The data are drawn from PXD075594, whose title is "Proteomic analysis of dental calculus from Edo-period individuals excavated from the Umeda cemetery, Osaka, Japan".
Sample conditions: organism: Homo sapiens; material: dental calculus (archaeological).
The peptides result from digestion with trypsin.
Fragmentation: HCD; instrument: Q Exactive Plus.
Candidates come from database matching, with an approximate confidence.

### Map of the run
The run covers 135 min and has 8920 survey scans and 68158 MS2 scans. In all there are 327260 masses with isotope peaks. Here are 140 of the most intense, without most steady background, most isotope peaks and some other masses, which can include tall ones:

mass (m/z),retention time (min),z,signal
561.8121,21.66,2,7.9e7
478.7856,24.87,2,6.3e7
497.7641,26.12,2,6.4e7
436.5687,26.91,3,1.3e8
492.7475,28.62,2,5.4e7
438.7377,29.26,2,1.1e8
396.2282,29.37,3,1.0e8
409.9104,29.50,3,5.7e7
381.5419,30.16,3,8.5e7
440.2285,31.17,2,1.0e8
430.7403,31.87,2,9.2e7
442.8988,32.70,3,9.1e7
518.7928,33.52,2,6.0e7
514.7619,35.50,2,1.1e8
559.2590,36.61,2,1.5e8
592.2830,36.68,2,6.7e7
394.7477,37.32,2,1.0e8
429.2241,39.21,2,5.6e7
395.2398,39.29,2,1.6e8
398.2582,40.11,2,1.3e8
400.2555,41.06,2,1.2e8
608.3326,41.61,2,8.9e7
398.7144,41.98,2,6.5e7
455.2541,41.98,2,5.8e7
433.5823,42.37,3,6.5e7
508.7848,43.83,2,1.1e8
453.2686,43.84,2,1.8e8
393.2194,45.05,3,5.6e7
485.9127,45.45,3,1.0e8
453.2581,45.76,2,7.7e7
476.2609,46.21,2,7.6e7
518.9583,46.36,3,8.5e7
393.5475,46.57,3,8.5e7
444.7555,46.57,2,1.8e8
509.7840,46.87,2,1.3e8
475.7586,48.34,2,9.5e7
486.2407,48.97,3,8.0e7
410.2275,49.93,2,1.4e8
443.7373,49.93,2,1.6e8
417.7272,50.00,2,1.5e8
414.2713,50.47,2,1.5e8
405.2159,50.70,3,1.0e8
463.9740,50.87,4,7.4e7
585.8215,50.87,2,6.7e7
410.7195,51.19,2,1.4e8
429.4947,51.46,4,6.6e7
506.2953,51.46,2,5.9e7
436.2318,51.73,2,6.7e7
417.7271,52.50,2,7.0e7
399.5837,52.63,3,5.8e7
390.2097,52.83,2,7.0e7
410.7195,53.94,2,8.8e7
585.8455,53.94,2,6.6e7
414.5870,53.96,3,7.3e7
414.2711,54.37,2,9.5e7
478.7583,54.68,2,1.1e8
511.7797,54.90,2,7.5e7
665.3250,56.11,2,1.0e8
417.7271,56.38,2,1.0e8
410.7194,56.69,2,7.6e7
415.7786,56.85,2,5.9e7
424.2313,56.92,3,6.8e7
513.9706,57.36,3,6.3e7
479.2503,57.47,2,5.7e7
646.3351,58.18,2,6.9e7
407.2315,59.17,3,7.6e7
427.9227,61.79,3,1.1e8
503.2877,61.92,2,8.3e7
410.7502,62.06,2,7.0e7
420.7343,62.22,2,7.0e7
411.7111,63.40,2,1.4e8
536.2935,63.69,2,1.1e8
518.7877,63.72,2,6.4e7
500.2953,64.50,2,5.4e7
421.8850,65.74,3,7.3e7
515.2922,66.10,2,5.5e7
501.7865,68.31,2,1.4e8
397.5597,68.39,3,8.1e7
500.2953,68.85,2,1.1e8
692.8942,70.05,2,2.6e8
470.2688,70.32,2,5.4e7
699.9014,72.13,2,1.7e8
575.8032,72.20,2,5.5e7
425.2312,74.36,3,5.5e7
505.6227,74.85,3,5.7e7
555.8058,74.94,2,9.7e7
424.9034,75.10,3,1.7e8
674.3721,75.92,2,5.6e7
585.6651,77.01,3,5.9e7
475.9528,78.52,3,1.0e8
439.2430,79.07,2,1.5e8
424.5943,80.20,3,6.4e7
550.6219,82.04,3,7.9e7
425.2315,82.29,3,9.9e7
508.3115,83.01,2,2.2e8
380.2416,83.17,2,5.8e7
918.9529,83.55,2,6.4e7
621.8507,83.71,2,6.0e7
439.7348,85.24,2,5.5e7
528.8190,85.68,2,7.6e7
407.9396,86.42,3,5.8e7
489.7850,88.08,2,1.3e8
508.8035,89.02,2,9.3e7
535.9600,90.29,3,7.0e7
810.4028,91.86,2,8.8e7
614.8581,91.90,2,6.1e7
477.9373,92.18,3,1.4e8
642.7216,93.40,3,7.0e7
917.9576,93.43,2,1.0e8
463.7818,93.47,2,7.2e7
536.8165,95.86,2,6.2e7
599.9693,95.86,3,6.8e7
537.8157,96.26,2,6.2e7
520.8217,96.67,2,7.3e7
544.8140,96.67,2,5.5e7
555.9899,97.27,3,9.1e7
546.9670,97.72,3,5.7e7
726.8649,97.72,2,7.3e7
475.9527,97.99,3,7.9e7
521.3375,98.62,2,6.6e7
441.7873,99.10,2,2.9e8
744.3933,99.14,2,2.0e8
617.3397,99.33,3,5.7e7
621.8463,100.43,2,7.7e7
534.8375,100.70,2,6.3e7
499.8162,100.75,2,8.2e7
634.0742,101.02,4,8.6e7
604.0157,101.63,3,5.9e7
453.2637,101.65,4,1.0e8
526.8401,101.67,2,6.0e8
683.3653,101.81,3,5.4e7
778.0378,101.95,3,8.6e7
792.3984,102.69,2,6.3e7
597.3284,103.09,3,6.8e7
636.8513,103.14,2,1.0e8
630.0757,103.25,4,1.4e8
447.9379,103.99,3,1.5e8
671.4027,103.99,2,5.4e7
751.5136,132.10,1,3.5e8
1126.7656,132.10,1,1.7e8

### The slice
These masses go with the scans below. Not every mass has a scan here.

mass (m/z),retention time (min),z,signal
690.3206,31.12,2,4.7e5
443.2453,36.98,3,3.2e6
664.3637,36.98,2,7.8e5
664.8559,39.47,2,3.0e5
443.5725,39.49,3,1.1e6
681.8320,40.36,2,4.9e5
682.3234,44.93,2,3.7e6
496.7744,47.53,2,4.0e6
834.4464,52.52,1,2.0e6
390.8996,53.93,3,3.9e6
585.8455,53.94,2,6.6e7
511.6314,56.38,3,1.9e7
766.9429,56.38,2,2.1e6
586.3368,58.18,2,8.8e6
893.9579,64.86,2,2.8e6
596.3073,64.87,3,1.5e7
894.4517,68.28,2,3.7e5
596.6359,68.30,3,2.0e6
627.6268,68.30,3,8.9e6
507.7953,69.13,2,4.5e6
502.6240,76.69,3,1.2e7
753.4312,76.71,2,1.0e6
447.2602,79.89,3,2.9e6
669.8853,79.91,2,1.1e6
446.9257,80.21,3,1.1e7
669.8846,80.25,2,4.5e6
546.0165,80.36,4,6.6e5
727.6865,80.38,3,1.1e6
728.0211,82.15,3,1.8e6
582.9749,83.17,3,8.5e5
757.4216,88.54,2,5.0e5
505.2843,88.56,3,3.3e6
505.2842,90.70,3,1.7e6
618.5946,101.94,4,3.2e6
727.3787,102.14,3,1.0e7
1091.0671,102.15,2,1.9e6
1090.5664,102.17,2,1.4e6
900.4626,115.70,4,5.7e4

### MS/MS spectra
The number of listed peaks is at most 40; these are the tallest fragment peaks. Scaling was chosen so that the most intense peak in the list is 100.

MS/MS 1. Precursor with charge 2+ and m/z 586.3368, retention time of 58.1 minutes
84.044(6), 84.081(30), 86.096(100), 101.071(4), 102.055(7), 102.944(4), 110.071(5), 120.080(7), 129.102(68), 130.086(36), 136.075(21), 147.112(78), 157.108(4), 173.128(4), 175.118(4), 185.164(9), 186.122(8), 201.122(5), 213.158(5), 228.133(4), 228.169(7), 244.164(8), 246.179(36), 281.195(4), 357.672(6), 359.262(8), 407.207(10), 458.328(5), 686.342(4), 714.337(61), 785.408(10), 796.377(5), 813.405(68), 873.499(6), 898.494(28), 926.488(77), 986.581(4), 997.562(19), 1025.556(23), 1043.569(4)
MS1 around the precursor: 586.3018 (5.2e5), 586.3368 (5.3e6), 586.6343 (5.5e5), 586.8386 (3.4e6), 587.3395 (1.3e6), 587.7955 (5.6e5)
Possible sequences:
#1 RGELEQ[+0.9840]VLVK | fair
Ions assigned: y1 (147.112), y2 (246.179), y3 (359.262), y4 (458.328), b6 (714.337), b6++ (357.672), b7 (813.405), b7++ (407.207), b8 (926.488), b9 (1025.556), y1-H2O (129.102), y1-NH3 (130.086), y2-H2O (228.169), b7-NH3 (796.377), a6 (686.342), a7 (785.408), a8 (898.494), a9 (997.562), int VL-CO (185.164), int VL (213.158), imm E-H2O (84.044), imm K-NH3 (84.081), imm L/I (86.096), imm E (102.055)

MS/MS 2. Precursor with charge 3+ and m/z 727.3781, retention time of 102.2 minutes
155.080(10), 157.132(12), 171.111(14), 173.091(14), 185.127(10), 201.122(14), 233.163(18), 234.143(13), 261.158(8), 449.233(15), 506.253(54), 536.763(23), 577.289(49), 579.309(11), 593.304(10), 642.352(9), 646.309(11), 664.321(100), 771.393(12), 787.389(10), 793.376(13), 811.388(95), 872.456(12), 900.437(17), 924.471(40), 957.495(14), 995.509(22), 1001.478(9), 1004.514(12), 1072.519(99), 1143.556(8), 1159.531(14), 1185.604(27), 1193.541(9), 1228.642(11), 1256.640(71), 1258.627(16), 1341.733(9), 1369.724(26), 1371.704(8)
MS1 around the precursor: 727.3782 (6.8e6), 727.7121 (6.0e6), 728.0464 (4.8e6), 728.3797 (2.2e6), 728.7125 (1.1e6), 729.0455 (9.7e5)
Possible sequences:
#1 ATEESLRGIDIALFSAGGGTSK | firm
Ions assigned: y2 (234.143), y5 (449.233), y6 (506.253), y7 (577.289), y8 (664.321), y9 (811.388), y10 (924.471), y11 (995.509), y20++ (1004.514), b2 (173.091), b7 (787.389), b9 (957.495), b10 (1072.519), b10++ (536.763), b11 (1185.604), b11++ (593.304), b12 (1256.640), b13 (1369.724), y8-H2O (646.309), y9-H2O (793.376), b2-H2O (155.080), a12 (1228.642), a13 (1341.733), int IA-CO (157.132), int GI (171.111), int IA (185.127), int SL (201.122), int LF-CO (233.163), int LF (261.158)

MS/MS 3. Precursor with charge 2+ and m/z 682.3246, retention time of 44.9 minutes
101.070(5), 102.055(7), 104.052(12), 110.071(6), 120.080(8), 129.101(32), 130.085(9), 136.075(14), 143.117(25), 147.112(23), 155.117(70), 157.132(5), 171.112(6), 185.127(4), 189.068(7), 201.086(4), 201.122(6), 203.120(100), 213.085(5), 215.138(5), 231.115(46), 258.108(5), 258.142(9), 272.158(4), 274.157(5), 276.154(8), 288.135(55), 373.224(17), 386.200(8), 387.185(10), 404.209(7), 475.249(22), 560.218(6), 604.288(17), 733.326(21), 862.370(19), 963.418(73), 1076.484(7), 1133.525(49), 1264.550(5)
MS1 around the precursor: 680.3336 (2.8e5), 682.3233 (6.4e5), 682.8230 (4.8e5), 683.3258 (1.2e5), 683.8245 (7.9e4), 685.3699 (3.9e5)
Possible sequences:
#1 VMGITQ[+0.9840]EQ[+0.9840]AQEK | firm
Ions assigned: y1 (147.112), y2 (276.154), y3 (404.209), y4 (475.249), y5 (604.288), y6 (733.326), y7 (862.370), y8 (963.418), y10 (1133.525), y11 (1264.550), b2 (231.115), b3 (288.135), y1-H2O (129.101), y1-NH3 (130.085), y2-H2O (258.142), y3-H2O (386.200), y3-NH3 (387.185), a2 (203.120), int GI-CO (143.117), int GI (171.112), int MG (189.068), int Q[+0.9840]A (201.086), int IT (215.138), int QE (258.108), int GIT (272.158), imm Q (101.070), imm E (102.055), imm M (104.052)

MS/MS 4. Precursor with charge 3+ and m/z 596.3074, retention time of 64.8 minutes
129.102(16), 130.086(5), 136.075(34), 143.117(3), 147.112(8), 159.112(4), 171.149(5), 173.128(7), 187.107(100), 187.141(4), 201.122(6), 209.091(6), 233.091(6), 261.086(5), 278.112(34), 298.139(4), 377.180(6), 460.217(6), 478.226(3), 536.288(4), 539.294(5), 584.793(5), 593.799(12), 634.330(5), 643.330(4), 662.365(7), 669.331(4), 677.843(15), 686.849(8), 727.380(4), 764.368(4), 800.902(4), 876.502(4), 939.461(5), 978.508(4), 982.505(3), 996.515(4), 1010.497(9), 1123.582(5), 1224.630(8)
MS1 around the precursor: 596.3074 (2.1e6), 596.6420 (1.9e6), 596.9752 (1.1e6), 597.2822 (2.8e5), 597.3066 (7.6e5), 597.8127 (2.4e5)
Possible sequences:
#1 YNVTIAGRSHSVSVEPA | good
Ions assigned: y2 (187.107), b2 (278.112), b3 (377.180), b4 (478.226), b11++ (593.799), b12++ (643.330), b13++ (686.849), b15++ (800.902), y3-H2O (298.139), b2-NH3 (261.086), b4-H2O (460.217), b11-H2O++ (584.793), b12-H2O++ (634.330), b13-H2O++ (677.843), b14-H2O++ (727.380), int VT-CO (173.128), int VT (201.122), imm Y (136.075)

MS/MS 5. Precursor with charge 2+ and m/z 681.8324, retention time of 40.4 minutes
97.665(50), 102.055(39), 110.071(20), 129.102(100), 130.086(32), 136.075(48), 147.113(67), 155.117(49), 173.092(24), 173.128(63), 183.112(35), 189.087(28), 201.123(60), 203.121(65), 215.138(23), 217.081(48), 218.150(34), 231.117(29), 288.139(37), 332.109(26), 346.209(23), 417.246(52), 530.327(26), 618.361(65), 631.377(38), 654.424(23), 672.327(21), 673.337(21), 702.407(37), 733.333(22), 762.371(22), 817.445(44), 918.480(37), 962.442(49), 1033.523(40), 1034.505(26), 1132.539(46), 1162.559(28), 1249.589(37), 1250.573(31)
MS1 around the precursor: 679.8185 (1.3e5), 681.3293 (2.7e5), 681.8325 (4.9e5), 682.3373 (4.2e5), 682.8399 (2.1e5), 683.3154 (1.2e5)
Possible sequences:
#1 VMGITQEQAQ[+0.9840]EK | tentative
#2 VMGITQEQ[+0.9840]AQEK | tentative
Ions assigned (first sequence): y1 (147.113), y6 (733.333), y8 (962.442), y10 (1132.539), b2 (231.117), b3 (288.139), y1-H2O (129.102), y1-NH3 (130.086), a2 (203.121), imm E (102.055)

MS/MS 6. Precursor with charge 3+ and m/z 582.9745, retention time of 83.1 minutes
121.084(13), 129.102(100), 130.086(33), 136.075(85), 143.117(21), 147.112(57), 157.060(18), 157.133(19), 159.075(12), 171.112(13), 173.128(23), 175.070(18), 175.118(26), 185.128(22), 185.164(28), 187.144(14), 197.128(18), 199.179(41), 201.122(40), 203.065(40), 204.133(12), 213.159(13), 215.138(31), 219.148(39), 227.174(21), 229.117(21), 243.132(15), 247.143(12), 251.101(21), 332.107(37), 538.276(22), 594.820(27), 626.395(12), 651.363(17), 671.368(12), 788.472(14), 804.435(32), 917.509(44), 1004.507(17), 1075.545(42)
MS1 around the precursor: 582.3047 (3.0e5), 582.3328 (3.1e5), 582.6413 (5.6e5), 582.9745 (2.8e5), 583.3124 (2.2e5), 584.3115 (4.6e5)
Possible sequences:
#1 SDEIIIAAEPRAEFGK at M+1 | firm
Ions assigned: y1 (147.112), y2 (204.133), y7 (804.435), y9 (1004.507), y10 (1075.545), y10++ (538.276), y11++ (594.820), y12++ (651.363), b2 (203.065), b3 (332.107), y1-H2O (129.102), y1-NH3 (130.086), a2 (175.070)

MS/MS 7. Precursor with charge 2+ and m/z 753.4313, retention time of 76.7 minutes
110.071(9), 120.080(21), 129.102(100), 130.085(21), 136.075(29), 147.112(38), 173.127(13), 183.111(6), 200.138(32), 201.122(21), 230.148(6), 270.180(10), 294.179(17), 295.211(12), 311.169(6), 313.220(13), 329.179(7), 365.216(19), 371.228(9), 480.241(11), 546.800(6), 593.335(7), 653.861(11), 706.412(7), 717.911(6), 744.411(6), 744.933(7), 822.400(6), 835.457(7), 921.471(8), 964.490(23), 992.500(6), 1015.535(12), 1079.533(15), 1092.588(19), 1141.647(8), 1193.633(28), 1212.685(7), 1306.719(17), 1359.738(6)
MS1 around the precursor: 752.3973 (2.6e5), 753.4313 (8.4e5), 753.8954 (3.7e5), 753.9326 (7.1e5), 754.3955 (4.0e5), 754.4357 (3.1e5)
Possible sequences:
#1 AKLTKEELLDAFK | firm
Ions assigned: y1 (147.112), y2 (294.179), y3 (365.216), y4 (480.241), y5 (593.335), y6 (706.412), y7 (835.457), y8 (964.490), y9 (1092.588), y9++ (546.800), y10 (1193.633), y11 (1306.719), y11++ (653.861), y12++ (717.911), b2 (200.138), b3 (313.220), b10 (1141.647), b11 (1212.685), b12 (1359.738), y1-H2O (129.102), y1-NH3 (130.085), b2-NH3 (183.111), b3-H2O (295.211), p-H2O++ (744.411), int TK (230.148), imm F (120.080)

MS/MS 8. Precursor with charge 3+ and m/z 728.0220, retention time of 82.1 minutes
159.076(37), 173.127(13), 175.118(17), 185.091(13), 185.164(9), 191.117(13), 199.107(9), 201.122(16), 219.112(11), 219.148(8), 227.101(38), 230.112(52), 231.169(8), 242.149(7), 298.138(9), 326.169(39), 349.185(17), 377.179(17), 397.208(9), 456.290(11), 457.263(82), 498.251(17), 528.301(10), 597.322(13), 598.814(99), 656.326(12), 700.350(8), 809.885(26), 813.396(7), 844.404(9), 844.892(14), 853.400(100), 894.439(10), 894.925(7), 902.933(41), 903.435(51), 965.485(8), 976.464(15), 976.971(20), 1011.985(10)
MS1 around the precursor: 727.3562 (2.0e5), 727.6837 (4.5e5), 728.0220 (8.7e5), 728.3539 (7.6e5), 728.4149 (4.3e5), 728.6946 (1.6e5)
Possible sequences:
#1 SAAFVSYGSDGGIRSVEHWR at M+1 | firm
Ions assigned: y1 (175.118), y3 (498.251), y6 (813.396), y10++ (598.814), y11++ (656.326), y14++ (809.885), y15++ (853.400), y16++ (902.933), y17++ (976.464), y18++ (1011.985), b2 (159.076), b3 (230.112), b4 (377.179), y15-NH3++ (844.892), a4 (349.185), int AF-CO (191.117), int AF (219.112), int IRSV (456.290), y16++ isotope (903.435), y17++ isotope (976.971)

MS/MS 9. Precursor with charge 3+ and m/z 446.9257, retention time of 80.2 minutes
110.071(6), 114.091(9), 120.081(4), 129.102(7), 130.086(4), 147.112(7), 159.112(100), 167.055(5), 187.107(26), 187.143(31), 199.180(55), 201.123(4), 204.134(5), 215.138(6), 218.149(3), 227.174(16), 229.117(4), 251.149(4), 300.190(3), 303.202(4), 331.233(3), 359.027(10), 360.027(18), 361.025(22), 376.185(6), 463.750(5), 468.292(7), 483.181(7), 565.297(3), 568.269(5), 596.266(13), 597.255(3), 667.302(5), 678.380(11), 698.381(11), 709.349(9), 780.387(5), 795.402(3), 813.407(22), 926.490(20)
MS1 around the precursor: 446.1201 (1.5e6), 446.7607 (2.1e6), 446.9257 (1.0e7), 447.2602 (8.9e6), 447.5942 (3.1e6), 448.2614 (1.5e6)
Possible sequences:
#1 SVLIIDTEHLAK | firm
Ions assigned: y1 (147.112), y2 (218.149), y3 (331.233), y4 (468.292), y6 (698.381), y7 (813.407), y8 (926.490), y8++ (463.750), b2 (187.107), b3 (300.190), y1-H2O (129.102), y1-NH3 (130.086), y2-NH3 (201.123), y7-H2O (795.402), a2 (159.112), int LI-CO (199.180), int LI (227.174), int ID (229.117), int HL (251.149), int DTEH (483.181), imm H (110.071)

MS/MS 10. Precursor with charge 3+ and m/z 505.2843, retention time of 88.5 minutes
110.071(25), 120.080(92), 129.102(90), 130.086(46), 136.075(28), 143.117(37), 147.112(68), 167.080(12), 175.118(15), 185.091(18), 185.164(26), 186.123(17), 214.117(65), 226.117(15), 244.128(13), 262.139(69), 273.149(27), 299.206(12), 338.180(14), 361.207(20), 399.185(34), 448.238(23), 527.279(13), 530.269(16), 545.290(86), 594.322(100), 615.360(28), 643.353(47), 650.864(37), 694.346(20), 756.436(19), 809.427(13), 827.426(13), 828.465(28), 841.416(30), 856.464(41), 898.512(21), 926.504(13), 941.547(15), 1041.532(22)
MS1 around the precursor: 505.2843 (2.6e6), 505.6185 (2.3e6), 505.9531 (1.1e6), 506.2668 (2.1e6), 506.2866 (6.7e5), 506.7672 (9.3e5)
Possible sequences:
#1 GGVIPREFIPSVDK | firm
Ions assigned: y1 (147.112), y2 (262.139), y3 (361.207), y4 (448.238), y5 (545.290), y5++ (273.149), y10++ (594.322), y11++ (650.864), b3 (214.117), b8 (856.464), y1-H2O (129.102), y1-NH3 (130.086), y2-H2O (244.128), y5-H2O (527.279), a3 (186.123), a8 (828.465), int PS-H2O (167.080), int PS (185.091), int PSVD (399.185), int PREF (530.269), int PREFI (643.353), imm F (120.080)

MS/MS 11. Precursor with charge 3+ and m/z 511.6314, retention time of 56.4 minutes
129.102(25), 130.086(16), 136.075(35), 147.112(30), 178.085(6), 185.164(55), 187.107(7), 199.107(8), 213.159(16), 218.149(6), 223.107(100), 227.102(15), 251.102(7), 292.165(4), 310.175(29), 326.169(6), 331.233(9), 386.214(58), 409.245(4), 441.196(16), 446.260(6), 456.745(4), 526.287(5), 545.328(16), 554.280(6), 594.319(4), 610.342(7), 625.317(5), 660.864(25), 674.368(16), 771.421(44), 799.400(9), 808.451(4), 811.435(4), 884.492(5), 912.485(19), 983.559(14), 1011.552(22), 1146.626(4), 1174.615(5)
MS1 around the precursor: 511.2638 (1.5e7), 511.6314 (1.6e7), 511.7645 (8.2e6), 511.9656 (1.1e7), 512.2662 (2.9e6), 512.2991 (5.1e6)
Possible sequences:
#1 LVTGSGRPTAALVYK | good
Ions assigned: y1 (147.112), y2 (310.175), y3 (409.245), y12++ (610.342), y13++ (660.864), b2 (213.159), b11 (1011.552), y1-H2O (129.102), y1-NH3 (130.086), y2-H2O (292.165), a2 (185.164), a11 (983.559), imm Y (136.075)

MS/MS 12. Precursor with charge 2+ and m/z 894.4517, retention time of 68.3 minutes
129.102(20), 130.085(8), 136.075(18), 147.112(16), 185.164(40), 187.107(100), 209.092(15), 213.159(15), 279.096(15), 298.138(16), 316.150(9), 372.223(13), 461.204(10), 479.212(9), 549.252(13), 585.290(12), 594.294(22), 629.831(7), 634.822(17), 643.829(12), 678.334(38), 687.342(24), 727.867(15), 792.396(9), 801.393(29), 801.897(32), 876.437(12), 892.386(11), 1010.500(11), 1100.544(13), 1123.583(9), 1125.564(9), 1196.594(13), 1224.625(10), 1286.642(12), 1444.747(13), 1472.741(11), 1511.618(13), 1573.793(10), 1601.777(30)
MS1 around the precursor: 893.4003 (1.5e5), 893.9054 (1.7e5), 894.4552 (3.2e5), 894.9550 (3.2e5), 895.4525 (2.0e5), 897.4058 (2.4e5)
Compared with scan 4, this peptide measures about 0.99 Da heavier. Recurring here: that scan's y2. Moved by the same mass, divided by the ion's charge: scan 4's b2 to 279.096, b4 to 479.212, b11++ to 594.294, b12++ to 643.829, b13++ to 687.342.
Possible sequences:
#1 YN[+0.9840]VTIAGRSHSVSVEPA | firm
Ions assigned: y2 (187.107), y3 (316.150), y11 (1125.564), y12 (1196.594), b2 (279.096), b4 (479.212), b10 (1100.544), b11++ (594.294), b12 (1286.642), b12++ (643.829), b13++ (687.342), b14 (1472.741), b15 (1601.777), b15++ (801.393), y3-H2O (298.138), b4-H2O (461.204), b11-H2O++ (585.290), b12-H2O++ (634.822), b13-H2O++ (678.334), b14-H2O++ (727.867), b15-H2O++ (792.396), a14 (1444.747), a15 (1573.793), imm Y (136.075), b15++ isotope (801.897)

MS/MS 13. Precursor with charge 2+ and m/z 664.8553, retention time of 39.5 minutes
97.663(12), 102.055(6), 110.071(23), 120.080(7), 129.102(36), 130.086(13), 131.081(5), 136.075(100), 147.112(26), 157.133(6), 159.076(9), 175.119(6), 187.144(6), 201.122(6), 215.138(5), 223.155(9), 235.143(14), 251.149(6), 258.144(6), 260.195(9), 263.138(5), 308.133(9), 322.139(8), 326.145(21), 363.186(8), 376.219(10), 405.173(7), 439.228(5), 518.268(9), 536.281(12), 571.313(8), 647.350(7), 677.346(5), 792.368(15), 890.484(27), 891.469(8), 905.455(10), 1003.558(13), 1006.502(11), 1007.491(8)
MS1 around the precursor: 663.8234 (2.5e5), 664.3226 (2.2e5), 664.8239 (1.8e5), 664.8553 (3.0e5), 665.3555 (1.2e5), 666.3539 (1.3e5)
Possible sequences:
#1 TSHITVVVESQ[+0.9840]K | good
Ions assigned: y1 (147.112), y3 (363.186), y8 (890.484), y9 (1003.558), b3 (326.145), b4 (439.228), y1-H2O (129.102), y1-NH3 (130.086), y2-H2O (258.144), b3-H2O (308.133), imm E (102.055), imm H (110.071)

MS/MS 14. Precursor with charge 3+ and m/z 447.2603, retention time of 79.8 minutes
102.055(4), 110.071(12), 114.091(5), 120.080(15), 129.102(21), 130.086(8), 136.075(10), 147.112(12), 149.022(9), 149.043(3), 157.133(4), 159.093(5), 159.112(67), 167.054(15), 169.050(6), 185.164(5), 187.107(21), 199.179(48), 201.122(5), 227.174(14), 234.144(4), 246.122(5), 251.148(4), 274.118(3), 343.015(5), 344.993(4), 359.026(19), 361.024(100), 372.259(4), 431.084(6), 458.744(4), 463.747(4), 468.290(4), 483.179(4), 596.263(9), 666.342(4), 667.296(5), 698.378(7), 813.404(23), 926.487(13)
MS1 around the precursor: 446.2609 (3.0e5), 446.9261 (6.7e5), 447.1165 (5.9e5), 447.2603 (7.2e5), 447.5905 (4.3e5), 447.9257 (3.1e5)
Possible sequences:
#1 SVLIIDTEHLAK at M+1 | firm
Ions assigned: y1 (147.112), y4 (468.290), y6 (698.378), y7 (813.404), y8 (926.487), y8++ (463.747), b2 (187.107), y1-H2O (129.102), y1-NH3 (130.086), y2-NH3 (201.122), a2 (159.112), int DTEH (483.179), imm E (102.055), imm H (110.071)

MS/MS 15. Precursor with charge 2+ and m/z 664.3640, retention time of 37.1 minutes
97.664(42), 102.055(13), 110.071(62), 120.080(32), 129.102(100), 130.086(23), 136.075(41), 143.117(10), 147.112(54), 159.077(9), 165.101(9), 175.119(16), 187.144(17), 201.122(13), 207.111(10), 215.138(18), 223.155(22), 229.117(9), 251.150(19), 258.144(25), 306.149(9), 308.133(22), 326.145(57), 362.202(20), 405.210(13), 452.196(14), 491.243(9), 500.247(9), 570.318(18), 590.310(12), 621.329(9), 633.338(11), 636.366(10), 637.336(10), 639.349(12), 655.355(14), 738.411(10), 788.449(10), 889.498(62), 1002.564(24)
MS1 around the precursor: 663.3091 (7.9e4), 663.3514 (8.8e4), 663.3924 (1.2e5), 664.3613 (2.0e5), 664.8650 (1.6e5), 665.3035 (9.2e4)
Against scan 13, the neutral mass is about 0.98 Da lighter. The peaks in common include that scan's b3 and y1. Shifted by that mass: that scan's y3 to 362.202, y8 to 889.498.
Possible sequences:
#1 TSHITVVVESQK | firm
Ions assigned: y1 (147.112), y3 (362.202), y4 (491.243), y5 (590.310), y7 (788.449), y8 (889.498), y10++ (570.318), b3 (326.145), b6 (639.349), b7 (738.411), y1-H2O (129.102), y1-NH3 (130.086), y2-NH3 (258.144), b3-H2O (308.133), b6-H2O (621.329), p-H2O++ (655.355), int IT-CO (187.144), int TV (201.122), int IT (215.138), int HI-CO (223.155), int VE (229.117), int HI (251.150), imm E (102.055), imm H (110.071)

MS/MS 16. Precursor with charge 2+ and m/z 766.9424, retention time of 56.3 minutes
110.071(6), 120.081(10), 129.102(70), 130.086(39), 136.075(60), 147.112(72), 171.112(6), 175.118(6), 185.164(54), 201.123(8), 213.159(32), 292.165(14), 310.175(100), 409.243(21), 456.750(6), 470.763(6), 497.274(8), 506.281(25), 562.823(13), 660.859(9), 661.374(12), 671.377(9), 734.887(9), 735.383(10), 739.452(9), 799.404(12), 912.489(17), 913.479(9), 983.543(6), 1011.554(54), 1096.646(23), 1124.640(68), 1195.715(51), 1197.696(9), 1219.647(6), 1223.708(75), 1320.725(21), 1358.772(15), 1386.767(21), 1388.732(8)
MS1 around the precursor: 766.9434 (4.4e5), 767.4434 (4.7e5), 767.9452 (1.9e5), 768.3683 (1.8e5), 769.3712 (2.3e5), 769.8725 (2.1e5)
The same neutral mass as scan 11, in a different charge state and at about the same time. Shared peaks include that scan's b2, b11, y1, y2, y3 and y13++.
Possible sequences:
#1 LVTGSGRPTAALVYK | firm
Ions assigned: y1 (147.112), y2 (310.175), y3 (409.243), y13 (1320.725), y13++ (660.859), b2 (213.159), b7 (671.377), b10++ (470.763), b11 (1011.554), b11++ (506.281), b12 (1124.640), b12++ (562.823), b13 (1223.708), b14 (1386.767), y1-H2O (129.102), y1-NH3 (130.086), y2-H2O (292.165), b6-H2O (497.274), a2 (185.164), a12 (1096.646), a13 (1195.715), a14 (1358.772), int VT (201.123), imm Y (136.075)

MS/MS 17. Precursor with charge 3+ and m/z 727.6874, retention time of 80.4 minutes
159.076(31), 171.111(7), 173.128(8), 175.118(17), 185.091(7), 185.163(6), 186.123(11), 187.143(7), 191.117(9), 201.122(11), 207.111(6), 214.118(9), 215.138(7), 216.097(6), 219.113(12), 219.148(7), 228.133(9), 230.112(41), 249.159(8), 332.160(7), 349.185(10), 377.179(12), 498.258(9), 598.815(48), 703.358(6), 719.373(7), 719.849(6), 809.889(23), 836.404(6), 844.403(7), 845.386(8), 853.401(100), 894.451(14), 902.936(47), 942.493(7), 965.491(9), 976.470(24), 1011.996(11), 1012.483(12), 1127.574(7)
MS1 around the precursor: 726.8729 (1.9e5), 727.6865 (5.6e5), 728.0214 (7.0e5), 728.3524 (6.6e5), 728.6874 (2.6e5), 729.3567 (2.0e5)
Possible sequences:
#1 SAAFVSYGSDGGIRSVEHWR | good
Ions assigned: y1 (175.118), y3 (498.258), y10++ (598.815), y14++ (809.889), y15++ (853.401), y16++ (902.936), y17++ (976.470), y18++ (1011.996), b2 (159.076), b3 (230.112), b4 (377.179), y15-H2O++ (844.403), a4 (349.185), int GI (171.111), int AF-CO (191.117), int AF (219.113), int GGI (228.133)

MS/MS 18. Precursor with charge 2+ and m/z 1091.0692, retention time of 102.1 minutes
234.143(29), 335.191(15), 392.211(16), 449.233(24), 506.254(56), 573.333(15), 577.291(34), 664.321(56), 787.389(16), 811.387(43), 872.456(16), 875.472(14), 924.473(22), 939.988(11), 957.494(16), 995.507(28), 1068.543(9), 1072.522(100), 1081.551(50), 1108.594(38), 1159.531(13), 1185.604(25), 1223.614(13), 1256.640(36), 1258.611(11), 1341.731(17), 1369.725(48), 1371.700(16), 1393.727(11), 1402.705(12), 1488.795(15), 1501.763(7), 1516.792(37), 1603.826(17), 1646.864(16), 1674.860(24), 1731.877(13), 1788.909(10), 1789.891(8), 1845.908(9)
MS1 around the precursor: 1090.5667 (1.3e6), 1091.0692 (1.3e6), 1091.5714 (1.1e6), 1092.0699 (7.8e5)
Possible sequences:
#1 ATEESLRGIDIALFSAGGGTSK at M+1 | firm
Ions assigned: y2 (234.143), y3 (335.191), y4 (392.211), y5 (449.233), y6 (506.254), y7 (577.291), y8 (664.321), y9 (811.387), y10 (924.473), y11 (995.507), y12 (1108.594), y13 (1223.614), y15 (1393.727), y18++ (875.472), y19++ (939.988), b7 (787.389), b9 (957.494), b10 (1072.522), b11 (1185.604), b12 (1256.640), b13 (1369.725), b14 (1516.792), b15 (1603.826), b16 (1674.860), b17 (1731.877), b18 (1788.909), b19 (1845.908), a13 (1341.731), a14 (1488.795), a16 (1646.864), p-H2O++ (1081.551)

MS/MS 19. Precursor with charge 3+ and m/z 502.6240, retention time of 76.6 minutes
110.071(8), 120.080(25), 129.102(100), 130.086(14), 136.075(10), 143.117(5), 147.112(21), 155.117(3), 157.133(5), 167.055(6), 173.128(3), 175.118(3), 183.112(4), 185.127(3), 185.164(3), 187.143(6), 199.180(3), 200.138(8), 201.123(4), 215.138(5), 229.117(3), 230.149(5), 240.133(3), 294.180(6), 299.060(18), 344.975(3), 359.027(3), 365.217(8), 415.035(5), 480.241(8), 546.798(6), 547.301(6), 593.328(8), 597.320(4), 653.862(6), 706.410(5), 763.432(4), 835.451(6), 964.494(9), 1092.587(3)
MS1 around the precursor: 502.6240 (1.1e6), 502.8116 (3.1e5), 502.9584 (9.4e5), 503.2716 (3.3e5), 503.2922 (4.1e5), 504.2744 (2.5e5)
Same neutral mass as scan 7, in a different charge state and at about the same time. Shared peaks include that scan's y4, y5, y6, y7, y8, y9, y9++ and y11++.
Possible sequences:
#1 AKLTKEELLDAFK | firm
Ions assigned: y1 (147.112), y2 (294.180), y3 (365.217), y3++ (183.112), y4 (480.241), y5 (593.328), y6 (706.410), y7 (835.451), y8 (964.494), y9 (1092.587), y9++ (546.798), y10++ (597.320), y11++ (653.862), b2 (200.138), y1-H2O (129.102), y1-NH3 (130.086), imm F (120.080), y9++ isotope (547.301)

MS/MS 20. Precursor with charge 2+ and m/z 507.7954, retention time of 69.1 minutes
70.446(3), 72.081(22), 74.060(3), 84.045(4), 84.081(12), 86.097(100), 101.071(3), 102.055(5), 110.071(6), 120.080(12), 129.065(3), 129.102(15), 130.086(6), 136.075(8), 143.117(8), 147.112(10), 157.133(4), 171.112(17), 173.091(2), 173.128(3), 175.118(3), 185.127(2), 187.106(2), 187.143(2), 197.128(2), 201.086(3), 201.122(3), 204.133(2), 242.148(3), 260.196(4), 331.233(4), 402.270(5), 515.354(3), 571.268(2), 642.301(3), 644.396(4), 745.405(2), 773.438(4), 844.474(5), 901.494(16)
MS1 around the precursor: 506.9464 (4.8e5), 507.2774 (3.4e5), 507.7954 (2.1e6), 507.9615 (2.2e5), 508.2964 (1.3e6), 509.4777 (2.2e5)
Possible sequences:
#1 IGAEEIAALK | firm
Ions assigned: y1 (147.112), y2 (260.196), y3 (331.233), y4 (402.270), y5 (515.354), y6 (644.396), y7 (773.438), y8 (844.474), y9 (901.494), b2 (171.112), b3 (242.148), y1-H2O (129.102), y1-NH3 (130.086), a2 (143.117), int GA-CO (101.071), int GA (129.065), int IA-CO (157.133), int AE-CO (173.091), int IA (185.127), int AE (201.086), imm E-H2O (84.045), imm K-NH3 (84.081), imm L/I (86.097), imm E (102.055)

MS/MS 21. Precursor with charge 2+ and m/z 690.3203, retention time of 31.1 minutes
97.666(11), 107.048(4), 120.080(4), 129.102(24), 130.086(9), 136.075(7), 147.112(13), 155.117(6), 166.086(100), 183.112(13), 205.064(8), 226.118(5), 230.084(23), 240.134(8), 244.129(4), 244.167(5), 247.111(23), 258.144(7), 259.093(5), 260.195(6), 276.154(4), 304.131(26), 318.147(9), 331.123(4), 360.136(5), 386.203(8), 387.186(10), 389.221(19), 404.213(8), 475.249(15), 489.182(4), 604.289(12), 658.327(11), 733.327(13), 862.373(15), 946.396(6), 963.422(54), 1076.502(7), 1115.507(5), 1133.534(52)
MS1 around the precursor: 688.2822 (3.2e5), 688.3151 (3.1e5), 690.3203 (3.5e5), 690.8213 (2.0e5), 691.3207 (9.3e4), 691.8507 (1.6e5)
Compared with scan 3, this peptide measures about 15.99 Da heavier. Recurring here: scan 3's y2, y3, y4, y5, y6, y7, y8 and y10. Shifted by that mass: scan 3's b2 to 247.111, b3 to 304.131.
Possible sequences:
#1 VM[+15.9949]GITQ[+0.9840]EQ[+0.9840]AQEK | firm
Ions assigned: y1 (147.112), y2 (276.154), y3 (404.213), y4 (475.249), y5 (604.289), y6 (733.327), y7 (862.373), y8 (963.422), y9 (1076.502), y10 (1133.534), b2 (247.111), b3 (304.131), y1-H2O (129.102), y1-NH3 (130.086), y2-H2O (258.144), y3-H2O (386.203), y3-NH3 (387.186), y8-NH3 (946.396), y10-H2O (1115.507), b2-CH4SO (183.112), b3-CH4SO (240.134), int M[+15.9949]G (205.064), int Q[+0.9840]E (259.093), int M[+15.9949]GI (318.147), int TQ[+0.9840]E (360.136), int TQ[+0.9840]EQ[+0.9840] (489.182)

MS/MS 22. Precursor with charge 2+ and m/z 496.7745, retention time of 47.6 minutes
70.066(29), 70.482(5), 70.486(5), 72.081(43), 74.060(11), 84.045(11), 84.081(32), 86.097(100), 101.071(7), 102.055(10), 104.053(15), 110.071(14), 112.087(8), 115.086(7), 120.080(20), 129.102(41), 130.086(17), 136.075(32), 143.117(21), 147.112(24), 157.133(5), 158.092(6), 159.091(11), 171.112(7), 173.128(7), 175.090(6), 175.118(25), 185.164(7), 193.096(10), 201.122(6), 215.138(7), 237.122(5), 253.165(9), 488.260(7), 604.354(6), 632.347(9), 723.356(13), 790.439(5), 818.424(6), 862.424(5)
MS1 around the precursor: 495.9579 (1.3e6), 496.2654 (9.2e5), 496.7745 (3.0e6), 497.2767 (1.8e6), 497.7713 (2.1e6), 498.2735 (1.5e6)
Possible sequences:
#1 LRNTFWR | tentative
Ions assigned: y1 (175.118), y5 (723.356), b5 (632.347), b6 (818.424), y1-NH3 (158.092), y6-NH3 (862.424), b2-NH3 (253.165), a5 (604.354), a6 (790.439), p-NH3++ (488.260), imm T (74.060), imm L/I (86.097), imm R-NH3 (112.087), imm F (120.080), imm W (159.091)

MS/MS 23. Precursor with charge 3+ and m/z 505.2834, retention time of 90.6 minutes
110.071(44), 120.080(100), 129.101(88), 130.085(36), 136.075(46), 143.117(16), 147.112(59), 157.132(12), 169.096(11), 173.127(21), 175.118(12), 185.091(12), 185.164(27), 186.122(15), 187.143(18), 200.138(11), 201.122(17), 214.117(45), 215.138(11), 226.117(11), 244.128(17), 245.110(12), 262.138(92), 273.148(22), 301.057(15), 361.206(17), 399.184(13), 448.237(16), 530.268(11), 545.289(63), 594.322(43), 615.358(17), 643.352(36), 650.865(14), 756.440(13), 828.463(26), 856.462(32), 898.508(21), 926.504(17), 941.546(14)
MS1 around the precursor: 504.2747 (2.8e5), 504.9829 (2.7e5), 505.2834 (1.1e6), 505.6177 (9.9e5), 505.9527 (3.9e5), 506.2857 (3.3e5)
Same precursor as scan 10, but 2 min later. Recurring here: that scan's y1, y2, y3, y4, y5, y5++, y10++ and y11++.
Possible sequences:
#1 GGVIPREFIPSVDK | firm
Ions assigned: y1 (147.112), y2 (262.138), y3 (361.206), y4 (448.237), y5 (545.289), y5++ (273.148), y10++ (594.322), y11++ (650.865), b3 (214.117), b8 (856.462), y1-H2O (129.101), y1-NH3 (130.085), y2-H2O (244.128), y2-NH3 (245.110), a3 (186.122), a8 (828.463), int PS (185.091), int PSVD (399.184), int PREF (530.268), int PREFI (643.352), imm F (120.080)

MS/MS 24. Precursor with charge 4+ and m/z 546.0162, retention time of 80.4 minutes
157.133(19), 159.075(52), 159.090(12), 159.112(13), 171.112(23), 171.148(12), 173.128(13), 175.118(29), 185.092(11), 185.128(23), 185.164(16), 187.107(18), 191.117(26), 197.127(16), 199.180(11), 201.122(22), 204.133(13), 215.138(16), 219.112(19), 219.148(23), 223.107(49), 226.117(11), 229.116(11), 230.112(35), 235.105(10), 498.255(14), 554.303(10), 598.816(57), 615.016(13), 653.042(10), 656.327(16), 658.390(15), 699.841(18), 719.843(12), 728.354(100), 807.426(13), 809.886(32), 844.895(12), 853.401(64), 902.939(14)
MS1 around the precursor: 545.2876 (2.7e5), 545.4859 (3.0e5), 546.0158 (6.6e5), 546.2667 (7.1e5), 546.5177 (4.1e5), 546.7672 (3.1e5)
Same neutral mass as scan 17, at another charge and at about the same time. The peaks in common include that scan's b2, b3, y1, y3, y10++, y14++, y15++ and y16++.
Possible sequences:
#1 SAAFVSYGSDGGIRSVEHWR | firm
Ions assigned: y1 (175.118), y3 (498.255), y10++ (598.816), y11++ (656.327), y12++ (699.841), y14++ (809.886), y15++ (853.401), y16++ (902.939), b2 (159.075), b3 (230.112), y15-NH3++ (844.895), int VS-CO (159.112), int GI (171.112), int VS (187.107), int AF-CO (191.117), int VE-CO (201.122), int AF (219.112), int VE (229.116), imm W (159.090)

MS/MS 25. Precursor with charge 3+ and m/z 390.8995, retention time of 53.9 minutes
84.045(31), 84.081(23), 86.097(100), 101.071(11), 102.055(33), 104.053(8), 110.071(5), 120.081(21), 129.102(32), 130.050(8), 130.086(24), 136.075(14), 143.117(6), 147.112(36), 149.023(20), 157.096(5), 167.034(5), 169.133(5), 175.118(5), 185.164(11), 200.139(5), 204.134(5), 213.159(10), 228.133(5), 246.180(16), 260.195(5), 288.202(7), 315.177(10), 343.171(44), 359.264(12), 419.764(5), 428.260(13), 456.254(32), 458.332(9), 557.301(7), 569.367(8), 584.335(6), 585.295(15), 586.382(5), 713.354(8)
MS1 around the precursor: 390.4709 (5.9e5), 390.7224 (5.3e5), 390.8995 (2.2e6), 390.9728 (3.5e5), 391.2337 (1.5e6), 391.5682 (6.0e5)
Possible sequences:
#1 RGELEQVLVK | firm
Ions assigned: y1 (147.112), y2 (246.180), y3 (359.264), y4 (458.332), b3 (343.171), b4 (456.254), b5 (585.295), b6 (713.354), y1-H2O (129.102), y1-NH3 (130.086), y5-NH3 (569.367), a3 (315.177), a4 (428.260), a5 (557.301), int VL-CO (185.164), int QV-CO (200.139), int VL (213.159), int QV (228.133), imm E-H2O (84.045), imm K-NH3 (84.081), imm L/I (86.097), imm Q (101.071), imm E (102.055)

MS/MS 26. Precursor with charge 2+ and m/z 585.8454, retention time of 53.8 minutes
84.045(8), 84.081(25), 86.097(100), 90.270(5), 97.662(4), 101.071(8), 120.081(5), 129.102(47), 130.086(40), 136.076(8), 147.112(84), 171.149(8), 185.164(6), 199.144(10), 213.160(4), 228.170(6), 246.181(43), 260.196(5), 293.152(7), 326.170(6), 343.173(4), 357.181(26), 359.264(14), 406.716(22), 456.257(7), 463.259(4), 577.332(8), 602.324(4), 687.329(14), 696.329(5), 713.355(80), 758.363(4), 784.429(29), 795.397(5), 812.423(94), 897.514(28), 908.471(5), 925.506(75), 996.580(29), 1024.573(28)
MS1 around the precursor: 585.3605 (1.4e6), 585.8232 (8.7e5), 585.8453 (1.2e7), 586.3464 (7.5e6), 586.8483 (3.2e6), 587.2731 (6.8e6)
Same neutral mass as scan 25, at another charge and at about the same time. Shared peaks include scan 25's b3, b4, b6, y1, y2 and y3.
Possible sequences:
#1 RGELEQVLVK | firm
Ions assigned: y1 (147.112), y2 (246.181), y3 (359.264), b3 (343.173), b4 (456.257), b5++ (293.152), b6 (713.355), b6++ (357.181), b7 (812.423), b7++ (406.716), b8 (925.506), b8++ (463.259), b9 (1024.573), y1-H2O (129.102), y1-NH3 (130.086), y2-H2O (228.170), b6-NH3 (696.329), b7-NH3 (795.397), a7 (784.429), a8 (897.514), a9 (996.580), p-NH3++ (577.332), int VL-CO (185.164), int VL (213.160), imm E-H2O (84.045), imm K-NH3 (84.081), imm L/I (86.097), imm Q (101.071)

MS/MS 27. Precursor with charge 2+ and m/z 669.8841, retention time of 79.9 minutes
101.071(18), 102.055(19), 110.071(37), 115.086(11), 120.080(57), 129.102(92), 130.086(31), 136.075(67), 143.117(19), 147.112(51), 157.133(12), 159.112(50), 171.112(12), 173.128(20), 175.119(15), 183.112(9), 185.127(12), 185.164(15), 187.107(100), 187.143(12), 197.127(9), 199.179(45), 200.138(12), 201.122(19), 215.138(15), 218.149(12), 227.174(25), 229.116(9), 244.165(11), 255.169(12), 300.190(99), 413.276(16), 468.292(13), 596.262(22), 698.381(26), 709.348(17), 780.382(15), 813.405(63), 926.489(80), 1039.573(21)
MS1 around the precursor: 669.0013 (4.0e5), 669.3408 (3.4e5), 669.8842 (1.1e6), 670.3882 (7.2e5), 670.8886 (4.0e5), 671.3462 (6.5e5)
Same neutral mass as scan 9, at another charge and at about the same time. Recurring here: that scan's b2, b3, y1, y2, y4, y6, y7 and y8.
Possible sequences:
#1 SVLIIDTEHLAK | firm
Ions assigned: y1 (147.112), y2 (218.149), y4 (468.292), y6 (698.381), y7 (813.405), y8 (926.489), y9 (1039.573), b2 (187.107), b3 (300.190), b4 (413.276), y1-H2O (129.102), y1-NH3 (130.086), y2-H2O (200.138), y2-NH3 (201.122), a2 (159.112), int LA-CO (157.133), int LA (185.127), int LI-CO (199.179), int LI (227.174), int ID (229.116), imm E (102.055), imm H (110.071)

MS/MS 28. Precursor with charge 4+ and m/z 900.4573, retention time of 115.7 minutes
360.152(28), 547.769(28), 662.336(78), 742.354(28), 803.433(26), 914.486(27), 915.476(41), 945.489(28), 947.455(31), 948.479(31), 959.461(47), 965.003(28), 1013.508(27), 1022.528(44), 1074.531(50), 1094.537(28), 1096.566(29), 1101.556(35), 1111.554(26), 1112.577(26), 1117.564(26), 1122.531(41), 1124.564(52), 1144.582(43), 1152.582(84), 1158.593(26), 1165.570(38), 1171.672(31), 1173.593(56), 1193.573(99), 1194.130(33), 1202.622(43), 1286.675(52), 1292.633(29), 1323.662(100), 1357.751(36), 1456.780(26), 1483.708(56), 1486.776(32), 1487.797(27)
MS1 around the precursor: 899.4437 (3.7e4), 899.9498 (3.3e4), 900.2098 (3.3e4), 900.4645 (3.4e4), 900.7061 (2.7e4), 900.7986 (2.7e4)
Possible sequences:
#1 FVQAARDNGYAVGGFNTNNLEWTQAILRAAEAK at M+3 | tentative
#2 FVQAARDNGYAVGGFN[+0.9840]TNNLEWTQAILRAAEAK at M+2 | speculative
Ions assigned (first sequence): y11 (1171.672), y12 (1357.751), y13 (1486.776), y16++ (914.486), y17++ (965.003), y21++ (1152.582), y30+++ (1074.531), b9 (959.461), b10 (1122.531), b11 (1193.573), b12 (1292.633), y18-NH3++ (1013.508), a10 (1094.537), a11 (1165.570)

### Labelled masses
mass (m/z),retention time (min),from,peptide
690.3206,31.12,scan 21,VM[+15.9949]GITQ[+0.9840]EQ[+0.9840]AQEK
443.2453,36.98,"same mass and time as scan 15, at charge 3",TSHITVVVESQK
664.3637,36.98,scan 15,TSHITVVVESQK
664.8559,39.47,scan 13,TSHITVVVESQ[+0.9840]K
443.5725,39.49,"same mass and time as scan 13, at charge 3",TSHITVVVESQ[+0.9840]K
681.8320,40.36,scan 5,VMGITQEQAQ[+0.9840]EK (only a guess)
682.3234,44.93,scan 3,VMGITQ[+0.9840]EQ[+0.9840]AQEK
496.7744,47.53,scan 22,LRNTFWR (only a guess)
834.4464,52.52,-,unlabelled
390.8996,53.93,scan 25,RGELEQVLVK
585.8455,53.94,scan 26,RGELEQVLVK
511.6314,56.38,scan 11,LVTGSGRPTAALVYK
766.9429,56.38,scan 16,LVTGSGRPTAALVYK
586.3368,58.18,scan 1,RGELEQ[+0.9840]VLVK (uncertain)
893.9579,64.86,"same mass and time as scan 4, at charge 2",YNVTIAGRSHSVSVEPA
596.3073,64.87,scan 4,YNVTIAGRSHSVSVEPA
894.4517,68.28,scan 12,YN[+0.9840]VTIAGRSHSVSVEPA
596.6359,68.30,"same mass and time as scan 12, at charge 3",YN[+0.9840]VTIAGRSHSVSVEPA
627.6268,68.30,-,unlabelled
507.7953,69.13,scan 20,IGAEEIAALK
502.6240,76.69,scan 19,AKLTKEELLDAFK
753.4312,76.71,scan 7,AKLTKEELLDAFK
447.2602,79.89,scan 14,SVLIIDTEHLAK at M+1
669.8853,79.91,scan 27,SVLIIDTEHLAK
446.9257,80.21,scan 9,SVLIIDTEHLAK
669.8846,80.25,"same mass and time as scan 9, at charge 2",SVLIIDTEHLAK
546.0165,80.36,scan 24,SAAFVSYGSDGGIRSVEHWR
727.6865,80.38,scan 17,SAAFVSYGSDGGIRSVEHWR
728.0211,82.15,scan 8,SAAFVSYGSDGGIRSVEHWR at M+1
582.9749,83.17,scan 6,SDEIIIAAEPRAEFGK at M+1
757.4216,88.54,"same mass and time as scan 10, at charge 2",GGVIPREFIPSVDK
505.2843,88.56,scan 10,GGVIPREFIPSVDK
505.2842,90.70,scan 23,GGVIPREFIPSVDK
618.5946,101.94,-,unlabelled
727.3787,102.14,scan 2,ATEESLRGIDIALFSAGGGTSK
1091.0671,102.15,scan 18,ATEESLRGIDIALFSAGGGTSK at M+1
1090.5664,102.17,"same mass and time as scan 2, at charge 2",ATEESLRGIDIALFSAGGGTSK
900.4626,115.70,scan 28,FVQAARDNGYAVGGFNTNNLEWTQAILRAAEAK at M+3 (uncertain)